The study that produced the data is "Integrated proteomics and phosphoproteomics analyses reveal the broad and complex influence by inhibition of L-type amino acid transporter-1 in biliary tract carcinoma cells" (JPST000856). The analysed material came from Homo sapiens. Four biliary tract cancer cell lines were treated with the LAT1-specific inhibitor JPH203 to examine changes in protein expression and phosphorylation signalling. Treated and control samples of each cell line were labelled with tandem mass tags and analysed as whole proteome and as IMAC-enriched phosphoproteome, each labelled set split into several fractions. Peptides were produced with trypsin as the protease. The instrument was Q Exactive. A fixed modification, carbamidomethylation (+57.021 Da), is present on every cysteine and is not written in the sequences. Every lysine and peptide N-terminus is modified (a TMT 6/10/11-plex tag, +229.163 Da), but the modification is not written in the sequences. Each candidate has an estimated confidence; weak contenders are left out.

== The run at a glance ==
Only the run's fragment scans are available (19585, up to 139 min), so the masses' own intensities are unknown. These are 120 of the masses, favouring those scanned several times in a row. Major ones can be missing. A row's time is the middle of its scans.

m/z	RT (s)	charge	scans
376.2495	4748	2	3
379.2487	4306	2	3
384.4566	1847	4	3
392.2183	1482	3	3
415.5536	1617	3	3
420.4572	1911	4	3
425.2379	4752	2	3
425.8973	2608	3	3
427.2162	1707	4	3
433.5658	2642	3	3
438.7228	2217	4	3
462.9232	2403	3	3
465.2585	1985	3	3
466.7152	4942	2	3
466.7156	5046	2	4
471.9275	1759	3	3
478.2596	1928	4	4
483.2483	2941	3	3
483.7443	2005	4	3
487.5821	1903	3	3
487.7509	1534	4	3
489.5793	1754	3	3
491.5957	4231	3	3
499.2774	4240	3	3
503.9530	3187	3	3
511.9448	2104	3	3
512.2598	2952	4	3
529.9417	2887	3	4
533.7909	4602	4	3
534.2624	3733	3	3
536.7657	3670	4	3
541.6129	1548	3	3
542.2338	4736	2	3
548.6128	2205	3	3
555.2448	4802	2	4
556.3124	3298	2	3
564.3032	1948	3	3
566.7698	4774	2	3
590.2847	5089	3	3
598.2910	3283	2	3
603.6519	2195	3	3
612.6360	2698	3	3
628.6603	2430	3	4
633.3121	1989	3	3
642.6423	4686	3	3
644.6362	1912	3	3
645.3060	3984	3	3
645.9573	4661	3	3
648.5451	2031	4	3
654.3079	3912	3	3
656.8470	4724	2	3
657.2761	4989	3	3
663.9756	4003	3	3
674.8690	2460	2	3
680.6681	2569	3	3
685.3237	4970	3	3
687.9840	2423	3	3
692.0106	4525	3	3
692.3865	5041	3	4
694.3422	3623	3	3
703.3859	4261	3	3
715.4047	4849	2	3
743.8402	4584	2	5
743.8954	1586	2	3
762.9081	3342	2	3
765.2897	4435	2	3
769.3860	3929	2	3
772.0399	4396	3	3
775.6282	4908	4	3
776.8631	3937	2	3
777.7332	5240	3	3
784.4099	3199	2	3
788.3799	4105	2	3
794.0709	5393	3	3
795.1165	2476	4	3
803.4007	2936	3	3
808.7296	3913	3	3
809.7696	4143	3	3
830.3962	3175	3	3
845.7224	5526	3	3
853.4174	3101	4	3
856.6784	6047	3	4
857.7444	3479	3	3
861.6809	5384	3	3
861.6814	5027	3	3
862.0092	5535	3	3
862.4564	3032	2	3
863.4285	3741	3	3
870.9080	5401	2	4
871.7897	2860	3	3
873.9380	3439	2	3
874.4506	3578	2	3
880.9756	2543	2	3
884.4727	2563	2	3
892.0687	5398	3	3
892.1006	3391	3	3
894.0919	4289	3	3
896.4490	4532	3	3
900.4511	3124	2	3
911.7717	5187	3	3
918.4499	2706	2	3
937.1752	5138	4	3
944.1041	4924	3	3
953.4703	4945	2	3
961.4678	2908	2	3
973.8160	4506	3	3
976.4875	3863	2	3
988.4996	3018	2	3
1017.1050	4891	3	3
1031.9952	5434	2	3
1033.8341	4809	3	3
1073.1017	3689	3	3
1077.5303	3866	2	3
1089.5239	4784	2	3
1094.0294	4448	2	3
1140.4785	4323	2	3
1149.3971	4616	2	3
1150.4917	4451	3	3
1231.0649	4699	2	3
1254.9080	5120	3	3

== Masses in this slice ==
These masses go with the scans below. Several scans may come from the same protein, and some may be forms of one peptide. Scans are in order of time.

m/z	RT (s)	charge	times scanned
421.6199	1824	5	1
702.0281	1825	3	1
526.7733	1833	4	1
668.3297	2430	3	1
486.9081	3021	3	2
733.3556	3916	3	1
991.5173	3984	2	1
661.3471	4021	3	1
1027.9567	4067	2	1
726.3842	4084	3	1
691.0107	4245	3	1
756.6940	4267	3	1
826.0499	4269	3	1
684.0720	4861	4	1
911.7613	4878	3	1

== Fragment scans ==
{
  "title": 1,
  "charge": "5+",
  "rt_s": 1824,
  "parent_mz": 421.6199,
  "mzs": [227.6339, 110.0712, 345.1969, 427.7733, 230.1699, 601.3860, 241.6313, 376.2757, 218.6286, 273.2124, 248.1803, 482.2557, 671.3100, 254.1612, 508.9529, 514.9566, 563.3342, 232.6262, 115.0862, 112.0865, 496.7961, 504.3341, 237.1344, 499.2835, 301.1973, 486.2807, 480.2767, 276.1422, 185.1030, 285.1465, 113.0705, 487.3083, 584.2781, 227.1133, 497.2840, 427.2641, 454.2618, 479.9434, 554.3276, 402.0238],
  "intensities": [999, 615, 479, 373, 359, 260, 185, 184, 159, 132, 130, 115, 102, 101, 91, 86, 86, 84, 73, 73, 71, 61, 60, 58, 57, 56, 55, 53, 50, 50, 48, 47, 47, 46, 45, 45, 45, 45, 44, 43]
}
Rank 1: DHSSSRPSS[Phospho]PRPQK - 70% or DHS[Phospho]SSRPSSPRPQK - 10% or DHSS[Phospho]SRPSSPRPQK - 10% or DHSSS[Phospho]RPSSPRPQK - 5%
The fragments leave the site open.
Marked peaks for the first candidate: 376.2757 (y1+); 504.3341 (y2+); 601.3860 (y3+); 301.1973 (y3++); 427.7733 (y5++); 345.1969 (b1+); 482.2557 (b2+); 241.6313 (b2++); 285.1465 (b3++); 487.3083 (y2-NH3+); 554.3276 (y8-H3PO4++); 232.6262 (b2-H2O++); 276.1422 (b3-H2O++); 454.2618 (a2+); 402.0238 (parent-H3PO4^5); 254.1612 (internal RP); 110.0712 (imm. H); 112.0865 (imm. R-NH3); 230.1699 (intact tag)

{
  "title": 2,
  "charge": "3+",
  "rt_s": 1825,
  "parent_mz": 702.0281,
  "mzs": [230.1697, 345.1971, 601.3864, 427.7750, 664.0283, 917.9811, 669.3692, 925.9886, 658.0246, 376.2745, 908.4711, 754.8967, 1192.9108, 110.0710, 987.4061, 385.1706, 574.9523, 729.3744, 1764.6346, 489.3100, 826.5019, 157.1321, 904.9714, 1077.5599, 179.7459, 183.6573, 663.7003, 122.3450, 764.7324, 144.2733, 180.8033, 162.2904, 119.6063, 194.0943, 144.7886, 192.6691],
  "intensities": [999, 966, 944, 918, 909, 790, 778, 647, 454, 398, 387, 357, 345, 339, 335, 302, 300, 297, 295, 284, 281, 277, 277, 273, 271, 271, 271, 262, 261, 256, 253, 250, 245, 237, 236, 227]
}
Rank 1: DHSSSRPSS[Phospho]PRPQK - 60% or DHS[Phospho]SSRPSSPRPQK - 10% or DHSSS[Phospho]RPSSPRPQK - 10% or DHSS[Phospho]SRPSSPRPQK - 5% or none of these - 15%
The fragments leave the site open.
Marked peaks for the first candidate: 376.2745 (y1+); 601.3864 (y3+); 427.7750 (y5++); 345.1971 (b1+); 669.3692 (parent-H3PO4+++); 110.0710 (imm. H); 230.1697 (intact tag)

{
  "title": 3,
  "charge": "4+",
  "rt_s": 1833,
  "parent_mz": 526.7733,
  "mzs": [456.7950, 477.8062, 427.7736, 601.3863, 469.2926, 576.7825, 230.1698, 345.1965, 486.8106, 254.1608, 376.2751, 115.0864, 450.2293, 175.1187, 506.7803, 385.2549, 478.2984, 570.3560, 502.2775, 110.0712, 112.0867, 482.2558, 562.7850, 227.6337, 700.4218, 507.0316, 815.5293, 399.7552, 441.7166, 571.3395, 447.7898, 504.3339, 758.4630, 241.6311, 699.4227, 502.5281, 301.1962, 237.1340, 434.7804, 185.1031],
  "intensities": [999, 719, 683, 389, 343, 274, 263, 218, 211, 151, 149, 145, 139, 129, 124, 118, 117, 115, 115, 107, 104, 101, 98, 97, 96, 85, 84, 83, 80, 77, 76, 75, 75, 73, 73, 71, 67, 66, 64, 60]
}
Rank 1: DHSSSRPSS[Phospho]PRPQK - 95%
Marked peaks: 376.2751 (y1+); 504.3339 (y2+); 601.3863 (y3+); 301.1962 (y3++); 427.7736 (y5++); 345.1965 (b1+); 482.2558 (b2+); 241.6311 (b2++); 450.2293 (b6++); 441.7166 (b6-NH3++); 576.7825 (b9-H3PO4++); 502.2775 (parent-H3PO4++++); 110.0712 (imm. H); 112.0867 (imm. R-NH3); 230.1698 (intact tag); 502.5281 (parent-H3PO4++++ iso1)

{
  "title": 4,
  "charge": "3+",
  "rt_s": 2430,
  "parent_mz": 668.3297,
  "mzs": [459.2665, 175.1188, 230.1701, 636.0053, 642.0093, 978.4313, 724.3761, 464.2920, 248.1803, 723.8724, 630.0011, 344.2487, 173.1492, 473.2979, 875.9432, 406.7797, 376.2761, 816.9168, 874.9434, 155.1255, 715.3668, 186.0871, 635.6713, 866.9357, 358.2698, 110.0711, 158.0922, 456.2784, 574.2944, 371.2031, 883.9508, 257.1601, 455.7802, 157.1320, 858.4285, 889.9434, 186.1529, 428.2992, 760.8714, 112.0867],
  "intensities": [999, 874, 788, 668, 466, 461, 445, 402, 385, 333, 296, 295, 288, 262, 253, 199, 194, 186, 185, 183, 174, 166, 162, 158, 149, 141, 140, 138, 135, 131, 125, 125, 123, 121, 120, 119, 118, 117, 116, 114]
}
Rank 1: RKS[Phospho]DGSMEDANVR - 90%
Marked peaks: 175.1188 (y1+); 459.2665 (y4+); 574.2944 (y5+); 978.4313 (y9+); 158.0922 (y1-NH3+); 257.1601 (y2-NH3+); 371.2031 (y3-NH3+); 406.7797 (b3-H3PO4++); 464.2920 (b4-H3PO4++); 723.8724 (b9-H3PO4++); 358.2698 (a1+); 635.6713 (parent-H3PO4+++); 112.0867 (imm. R-NH3); 230.1701 (intact tag); 724.3761 (b9-H3PO4++ iso1)

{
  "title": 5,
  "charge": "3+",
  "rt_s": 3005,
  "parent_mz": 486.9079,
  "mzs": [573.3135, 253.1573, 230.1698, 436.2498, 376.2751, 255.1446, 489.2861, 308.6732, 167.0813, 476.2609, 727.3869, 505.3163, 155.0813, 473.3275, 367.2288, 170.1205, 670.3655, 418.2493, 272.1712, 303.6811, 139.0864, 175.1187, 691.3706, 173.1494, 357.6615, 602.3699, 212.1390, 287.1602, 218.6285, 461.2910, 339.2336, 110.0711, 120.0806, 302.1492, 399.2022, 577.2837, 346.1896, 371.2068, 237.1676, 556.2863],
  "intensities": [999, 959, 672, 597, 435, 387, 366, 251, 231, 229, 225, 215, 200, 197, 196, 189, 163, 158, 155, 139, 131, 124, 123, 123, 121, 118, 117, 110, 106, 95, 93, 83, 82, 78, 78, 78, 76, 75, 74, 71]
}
Rank 1: HS[Phospho]PTGPPGFPR - 99%
Marked peaks: 175.1187 (y1+); 272.1712 (y2+); 476.2609 (y4+); 573.3135 (y5+); 287.1602 (y5++); 670.3655 (y6+); 727.3869 (y7+); 367.2288 (b1+); 255.1446 (y2-NH3+); 556.2863 (y5-NH3+); 436.2498 (b2-H3PO4+); 218.6285 (b2-H3PO4++); 357.6615 (b4-H2O++); 691.3706 (b5-H3PO4+); 346.1896 (b5-H3PO4++); 339.2336 (a1+); 155.0813 (internal GP); 302.1492 (internal PGF); 399.2022 (internal PPGF); 110.0711 (imm. H); 120.0806 (imm. F); 230.1698 (intact tag)

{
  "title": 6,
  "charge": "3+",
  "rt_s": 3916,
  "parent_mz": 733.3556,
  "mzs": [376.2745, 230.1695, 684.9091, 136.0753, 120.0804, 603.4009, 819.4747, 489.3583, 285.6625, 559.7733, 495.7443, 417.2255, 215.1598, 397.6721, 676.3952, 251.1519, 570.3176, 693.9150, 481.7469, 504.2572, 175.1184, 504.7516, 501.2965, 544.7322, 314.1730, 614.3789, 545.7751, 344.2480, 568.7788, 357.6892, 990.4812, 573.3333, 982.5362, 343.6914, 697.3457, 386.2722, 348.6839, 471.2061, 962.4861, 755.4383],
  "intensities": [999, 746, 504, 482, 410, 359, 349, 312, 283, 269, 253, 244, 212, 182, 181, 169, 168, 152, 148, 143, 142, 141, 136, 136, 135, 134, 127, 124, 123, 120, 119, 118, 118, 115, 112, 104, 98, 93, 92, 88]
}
Rank 1: RDS[Phospho]GSFEQYSENIK - 98%
Marked peaks: 376.2745 (y1+); 489.3583 (y2+); 603.4009 (y3+); 819.4747 (y5+); 982.5362 (y6+); 386.2722 (b1+); 501.2965 (b2+); 251.1519 (b2++); 544.7322 (b7++); 570.3176 (b3-H3PO4+); 285.6625 (b3-H3PO4++); 314.1730 (b4-H3PO4++); 357.6892 (b5-H3PO4++); 397.6721 (b5-H2O++); 471.2061 (b6-H2O++); 990.4812 (b7-H3PO4+); 495.7443 (b7-H3PO4++); 559.7733 (b8-H3PO4++); 120.0804 (imm. F); 136.0753 (imm. Y); 230.1695 (intact tag)

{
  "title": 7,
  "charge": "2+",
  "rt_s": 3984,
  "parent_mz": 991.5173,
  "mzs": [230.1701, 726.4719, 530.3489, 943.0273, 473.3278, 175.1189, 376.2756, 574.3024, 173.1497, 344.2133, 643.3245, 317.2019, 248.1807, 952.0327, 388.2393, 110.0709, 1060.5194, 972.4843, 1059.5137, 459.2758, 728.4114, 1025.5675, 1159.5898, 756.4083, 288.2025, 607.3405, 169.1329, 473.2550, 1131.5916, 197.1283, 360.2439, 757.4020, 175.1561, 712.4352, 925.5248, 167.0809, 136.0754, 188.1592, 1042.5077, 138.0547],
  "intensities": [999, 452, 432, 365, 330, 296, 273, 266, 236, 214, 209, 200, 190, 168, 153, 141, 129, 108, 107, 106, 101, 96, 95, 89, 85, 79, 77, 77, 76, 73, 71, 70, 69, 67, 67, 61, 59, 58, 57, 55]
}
Rank 1: SAADS[Phospho]ISESVPVGPK - 80% or SAADSIS[Phospho]ESVPVGPK - 15% or SAADSISES[Phospho]VPVGPK - 5%
The fragments leave the site open.
Marked peaks for the first candidate: 376.2756 (y1+); 473.3278 (y2+); 530.3489 (y3+); 726.4719 (y5+); 317.2019 (b1+); 388.2393 (b2+); 459.2758 (b3+); 574.3024 (b4+); 643.3245 (b5-H3PO4+); 756.4083 (b6-H3PO4+); 972.4843 (b8-H3PO4+); 1059.5137 (b9-H3PO4+); 360.2439 (a2+); 169.1329 (internal VP-CO); 197.1283 (internal VP); 230.1701 (intact tag); 1060.5194 (b9-H3PO4+ iso1)

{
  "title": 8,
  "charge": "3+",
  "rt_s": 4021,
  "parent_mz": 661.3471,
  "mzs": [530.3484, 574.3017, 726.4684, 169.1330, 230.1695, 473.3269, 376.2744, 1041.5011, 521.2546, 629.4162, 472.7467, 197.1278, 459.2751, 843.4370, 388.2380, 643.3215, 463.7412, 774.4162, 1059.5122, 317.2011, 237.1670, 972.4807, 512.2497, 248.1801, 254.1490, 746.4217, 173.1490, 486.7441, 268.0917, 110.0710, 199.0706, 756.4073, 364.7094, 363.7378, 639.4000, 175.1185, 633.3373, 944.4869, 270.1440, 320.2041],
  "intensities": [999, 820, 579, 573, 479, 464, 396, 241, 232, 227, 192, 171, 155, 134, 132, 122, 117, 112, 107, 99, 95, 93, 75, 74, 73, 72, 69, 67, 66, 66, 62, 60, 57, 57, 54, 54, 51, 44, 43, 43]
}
Rank 1: SAADSIS[Phospho]ESVPVGPK - 75% or SAADS[Phospho]ISESVPVGPK - 20%
The fragments leave the site open.
Marked peaks for the first candidate: 376.2744 (y1+); 473.3269 (y2+); 237.1670 (y2++); 530.3484 (y3+); 629.4162 (y4+); 726.4684 (y5+); 363.7378 (y5++); 317.2011 (b1+); 388.2380 (b2+); 459.2751 (b3+); 574.3017 (b4+); 774.4162 (b6+); 643.3215 (b5-H2O+); 756.4073 (b6-H2O+); 843.4370 (b7-H3PO4+); 972.4807 (b8-H3PO4+); 1059.5122 (b9-H3PO4+); 746.4217 (a6+); 169.1330 (internal VP-CO); 197.1278 (internal VP); 254.1490 (internal PVG); 230.1695 (intact tag)

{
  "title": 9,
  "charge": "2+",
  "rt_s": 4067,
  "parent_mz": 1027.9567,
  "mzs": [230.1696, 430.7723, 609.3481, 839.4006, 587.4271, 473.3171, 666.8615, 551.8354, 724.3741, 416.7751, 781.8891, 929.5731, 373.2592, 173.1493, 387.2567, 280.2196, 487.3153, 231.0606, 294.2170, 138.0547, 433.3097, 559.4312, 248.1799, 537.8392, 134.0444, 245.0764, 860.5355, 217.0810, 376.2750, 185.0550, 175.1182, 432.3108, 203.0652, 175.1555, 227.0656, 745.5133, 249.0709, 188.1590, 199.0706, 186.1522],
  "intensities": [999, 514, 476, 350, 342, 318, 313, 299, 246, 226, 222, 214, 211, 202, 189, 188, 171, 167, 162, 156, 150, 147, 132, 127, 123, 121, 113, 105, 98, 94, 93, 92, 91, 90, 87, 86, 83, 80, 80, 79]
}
Rank 1: KWSLEDDDDDEDD - 99%
Marked peaks: 134.0444 (y1+); 249.0709 (y2+); 587.4271 (b1+); 860.5355 (b3+); 609.3481 (b6++); 666.8615 (b7++); 724.3741 (b8++); 781.8891 (b9++); 839.4006 (b10++); 231.0606 (y2-H2O+); 559.4312 (a1+); 745.5133 (a2+); 230.1696 (intact tag)

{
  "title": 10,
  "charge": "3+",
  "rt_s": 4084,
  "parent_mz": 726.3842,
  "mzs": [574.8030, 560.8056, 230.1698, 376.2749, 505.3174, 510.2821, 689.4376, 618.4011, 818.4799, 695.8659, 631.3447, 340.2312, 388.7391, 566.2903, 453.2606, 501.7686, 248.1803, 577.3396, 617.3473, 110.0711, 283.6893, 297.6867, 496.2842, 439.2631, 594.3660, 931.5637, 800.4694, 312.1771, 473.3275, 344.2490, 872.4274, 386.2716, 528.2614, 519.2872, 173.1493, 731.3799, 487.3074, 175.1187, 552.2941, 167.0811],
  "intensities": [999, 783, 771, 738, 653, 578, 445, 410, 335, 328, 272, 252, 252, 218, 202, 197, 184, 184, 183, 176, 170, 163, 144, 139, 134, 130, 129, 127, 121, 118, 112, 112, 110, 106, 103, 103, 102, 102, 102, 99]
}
Rank 1: RAHLS[Phospho]ENELEALEK - 99%
Marked peaks: 376.2749 (y1+); 505.3174 (y2+); 618.4011 (y3+); 689.4376 (y4+); 818.4799 (y5+); 931.5637 (y6+); 386.2716 (b1+); 594.3660 (b3+); 297.6867 (b3++); 487.3074 (y2-H2O+); 800.4694 (y5-H2O+); 577.3396 (b3-NH3+); 388.7391 (b5-H3PO4++); 453.2606 (b6-H3PO4++); 510.2821 (b7-H3PO4++); 574.8030 (b8-H3PO4++); 631.3447 (b9-H3PO4++); 695.8659 (b10-H3PO4++); 731.3799 (b11-H3PO4++); 110.0711 (imm. H); 230.1698 (intact tag)

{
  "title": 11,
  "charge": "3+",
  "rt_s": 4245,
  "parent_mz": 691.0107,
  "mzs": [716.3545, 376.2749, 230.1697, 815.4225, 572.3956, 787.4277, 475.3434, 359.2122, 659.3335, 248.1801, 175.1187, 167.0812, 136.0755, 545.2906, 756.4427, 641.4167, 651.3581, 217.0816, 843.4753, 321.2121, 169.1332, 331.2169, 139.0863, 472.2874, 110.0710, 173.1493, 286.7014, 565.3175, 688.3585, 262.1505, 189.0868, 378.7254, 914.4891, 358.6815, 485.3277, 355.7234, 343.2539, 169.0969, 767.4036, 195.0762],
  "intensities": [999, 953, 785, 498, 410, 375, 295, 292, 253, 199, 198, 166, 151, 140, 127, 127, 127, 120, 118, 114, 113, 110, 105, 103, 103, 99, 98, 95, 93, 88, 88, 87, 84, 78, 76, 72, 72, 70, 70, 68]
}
Rank 1: EWNGVVSESDS[Phospho]PVK - 99%
Marked peaks: 376.2749 (y1+); 475.3434 (y2+); 572.3956 (y3+); 286.7014 (y3++); 359.2122 (b1+); 545.2906 (b2+); 659.3335 (b3+); 716.3545 (b4+); 815.4225 (b5+); 914.4891 (b6+); 641.4167 (y4-H3PO4+); 321.2121 (y4-H3PO4++); 756.4427 (y5-H3PO4+); 378.7254 (y5-H3PO4++); 843.4753 (y6-H3PO4+); 331.2169 (a1+); 688.3585 (a4+); 787.4277 (a5+); 189.0868 (internal SE-CO); 217.0816 (internal SE); 230.1697 (intact tag)

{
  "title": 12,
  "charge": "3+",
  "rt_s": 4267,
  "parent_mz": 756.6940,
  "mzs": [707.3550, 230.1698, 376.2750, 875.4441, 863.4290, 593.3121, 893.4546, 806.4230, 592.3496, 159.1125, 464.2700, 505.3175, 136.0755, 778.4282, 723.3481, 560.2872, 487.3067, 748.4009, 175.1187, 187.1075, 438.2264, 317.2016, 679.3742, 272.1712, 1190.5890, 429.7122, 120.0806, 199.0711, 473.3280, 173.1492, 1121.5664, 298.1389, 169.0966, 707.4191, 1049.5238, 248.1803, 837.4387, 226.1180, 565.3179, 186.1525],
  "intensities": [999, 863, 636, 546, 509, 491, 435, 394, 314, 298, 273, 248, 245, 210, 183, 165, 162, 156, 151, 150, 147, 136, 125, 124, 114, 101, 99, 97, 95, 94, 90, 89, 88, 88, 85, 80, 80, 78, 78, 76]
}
Rank 1: SFENVSVESVDS[Phospho]SSEK - 90% or SFENVSVESVDSS[Phospho]SEK - 10%
The fragments leave the site open.
Marked peaks for the first candidate: 376.2750 (y1+); 505.3175 (y2+); 592.3496 (y3+); 679.3742 (y4+); 317.2016 (b1+); 464.2700 (b2+); 593.3121 (b3+); 707.3550 (b4+); 806.4230 (b5+); 893.4546 (b6+); 1121.5664 (b8+); 487.3067 (y2-H2O+); 748.4009 (y5-H3PO4+); 863.4290 (y6-H3PO4+); 1049.5238 (y8-H3PO4+); 875.4441 (b6-H2O+); 1190.5890 (b9-H2O+); 565.3179 (a3+); 778.4282 (a5+); 159.1125 (internal VS-CO); 169.0966 (internal VS-H2O); 187.1075 (internal VS); 120.0806 (imm. F); 230.1698 (intact tag)

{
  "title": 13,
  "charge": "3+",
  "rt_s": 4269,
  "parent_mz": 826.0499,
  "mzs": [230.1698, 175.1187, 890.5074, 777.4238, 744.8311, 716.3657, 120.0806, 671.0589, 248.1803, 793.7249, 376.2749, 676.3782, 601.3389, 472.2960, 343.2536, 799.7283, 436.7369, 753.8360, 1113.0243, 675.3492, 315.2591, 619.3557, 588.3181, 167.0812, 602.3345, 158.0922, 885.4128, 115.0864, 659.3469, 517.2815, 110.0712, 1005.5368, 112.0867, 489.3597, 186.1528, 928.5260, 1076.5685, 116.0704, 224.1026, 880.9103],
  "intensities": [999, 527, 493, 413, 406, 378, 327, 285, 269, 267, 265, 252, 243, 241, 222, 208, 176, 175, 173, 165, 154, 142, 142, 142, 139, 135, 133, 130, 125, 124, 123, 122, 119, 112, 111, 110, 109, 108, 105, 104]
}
Rank 1: IEEDRCSNS[Phospho]ADITGPSFIR - 60% or IEEDRCS[Phospho]NSADITGPSFIR - 40%
The fragments leave the site open.
Marked peaks for the first candidate: 175.1187 (y1+); 619.3557 (y5+); 676.3782 (y6+); 777.4238 (y7+); 890.5074 (y8+); 1005.5368 (y9+); 1076.5685 (y10+); 343.2536 (b1+); 472.2960 (b2+); 601.3389 (b3+); 716.3657 (b4+); 436.7369 (b5++); 158.0922 (y1-NH3+); 602.3345 (y5-NH3+); 659.3469 (y6-NH3+); 744.8311 (b11-H3PO4++); 315.2591 (a1+); 112.0867 (imm. R-NH3); 120.0806 (imm. F); 230.1698 (intact tag)

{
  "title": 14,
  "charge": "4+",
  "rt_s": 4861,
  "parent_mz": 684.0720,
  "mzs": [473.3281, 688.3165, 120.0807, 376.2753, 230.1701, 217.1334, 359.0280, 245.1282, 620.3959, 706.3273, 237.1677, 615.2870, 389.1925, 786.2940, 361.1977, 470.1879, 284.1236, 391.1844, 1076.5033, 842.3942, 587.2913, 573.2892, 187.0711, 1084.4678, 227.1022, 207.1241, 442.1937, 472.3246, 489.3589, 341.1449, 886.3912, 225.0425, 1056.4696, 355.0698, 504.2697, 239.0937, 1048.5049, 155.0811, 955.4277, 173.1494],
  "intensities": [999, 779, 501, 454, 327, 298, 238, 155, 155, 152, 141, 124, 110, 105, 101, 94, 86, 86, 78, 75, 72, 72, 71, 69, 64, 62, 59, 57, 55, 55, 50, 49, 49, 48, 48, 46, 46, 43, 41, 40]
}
Rank 1: CLS[Phospho]DPGPHPEPGEGEPFFPK as its M+1 isotope - 35% or none of these - 65%
Marked peaks: 376.2753 (y1+); 473.3281 (y2+); 237.1677 (y2++); 620.3959 (y3+); 284.1236 (internal EPG); 341.1449 (internal PGEG); 389.1925 (internal PGPH); 470.1879 (internal PGEGE); 615.2870 (internal PGPHPE); 120.0807 (imm. F); 230.1701 (intact tag)

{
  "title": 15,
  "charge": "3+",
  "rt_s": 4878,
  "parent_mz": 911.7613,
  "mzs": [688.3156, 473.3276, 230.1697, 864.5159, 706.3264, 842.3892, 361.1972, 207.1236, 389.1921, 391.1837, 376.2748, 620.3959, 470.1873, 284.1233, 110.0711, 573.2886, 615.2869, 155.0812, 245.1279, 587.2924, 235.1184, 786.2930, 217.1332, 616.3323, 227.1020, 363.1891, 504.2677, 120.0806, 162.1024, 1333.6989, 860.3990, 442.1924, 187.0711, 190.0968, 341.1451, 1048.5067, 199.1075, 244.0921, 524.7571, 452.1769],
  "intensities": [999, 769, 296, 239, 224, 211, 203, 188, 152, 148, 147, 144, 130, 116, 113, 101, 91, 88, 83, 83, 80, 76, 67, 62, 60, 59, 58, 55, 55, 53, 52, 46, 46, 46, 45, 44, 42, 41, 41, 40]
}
Rank 1: CLS[Phospho]DPGPHPEPGEGEPFFPK as its M+1 isotope - 85% or none of these - 15%
Marked peaks: 376.2748 (y1+); 473.3276 (y2+); 620.3959 (y3+); 864.5159 (y5+); 1333.6989 (y10+); 244.0921 (internal GEG); 284.1233 (internal EPG); 341.1451 (internal PGEG); 389.1921 (internal PGPH); 470.1873 (internal PGEGE); 615.2869 (internal PGPHPE); 110.0711 (imm. H); 120.0806 (imm. F); 230.1697 (intact tag)

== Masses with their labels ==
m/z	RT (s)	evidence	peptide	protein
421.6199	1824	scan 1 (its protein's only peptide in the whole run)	DHSSSRPSS[Phospho]PRPQK (site uncertain)	BTBD10 (rests on one peptide)
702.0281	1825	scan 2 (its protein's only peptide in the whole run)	DHSSSRPSS[Phospho]PRPQK (site uncertain)	BTBD10 (rests on one peptide)
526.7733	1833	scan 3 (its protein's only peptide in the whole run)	DHSSSRPSS[Phospho]PRPQK	BTBD10 (rests on one peptide)
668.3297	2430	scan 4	RKS[Phospho]DGSMEDANVR	ASPM
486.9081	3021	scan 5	HS[Phospho]PTGPPGFPR	RBM10
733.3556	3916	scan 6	RDS[Phospho]GSFEQYSENIK	ASPM
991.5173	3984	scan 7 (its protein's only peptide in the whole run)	SAADS[Phospho]ISESVPVGPK (site uncertain)	USP5 (rests on one peptide)
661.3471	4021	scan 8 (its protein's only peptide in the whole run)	SAADSIS[Phospho]ESVPVGPK (site uncertain)	USP5 (rests on one peptide)
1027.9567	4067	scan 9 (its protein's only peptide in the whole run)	KWSLEDDDDDEDD	DDX46 (rests on one peptide)
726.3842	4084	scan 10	RAHLS[Phospho]ENELEALEK	RBM10
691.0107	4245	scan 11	EWNGVVSESDS[Phospho]PVK	LIG1
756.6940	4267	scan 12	SFENVSVESVDS[Phospho]SSEK (site uncertain)	ARHGAP29
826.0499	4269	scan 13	IEEDRCSNS[Phospho]ADITGPSFIR (site uncertain)	ARHGAP29
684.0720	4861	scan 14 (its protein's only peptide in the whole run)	CLS[Phospho]DPGPHPEPGEGEPFFPK as its M+1 isotope (only a guess)	SLC9A1, if the peptide is right (rests on one peptide)
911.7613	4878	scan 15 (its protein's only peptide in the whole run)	CLS[Phospho]DPGPHPEPGEGEPFFPK as its M+1 isotope	SLC9A1 (rests on one peptide)

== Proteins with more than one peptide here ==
- Scans 4 and 6: 2 peptides of Abnormal spindle-like microcephaly-associated protein (ASPM, Q8IZT6). These scans cover residues 575-587 and 1101-1114 of its 3477 residues.
- Scans 5 and 10: 2 peptides of RNA-binding protein 10 (RBM10, P98175). These scans cover residues 88-98 and 793-806 of its 930 residues.
- Scans 12 and 13: 2 peptides of Rho GTPase-activating protein 29 (ARHGAP29, Q52LW3). These scans cover residues 171-186 and 513-531 of its 1261 residues.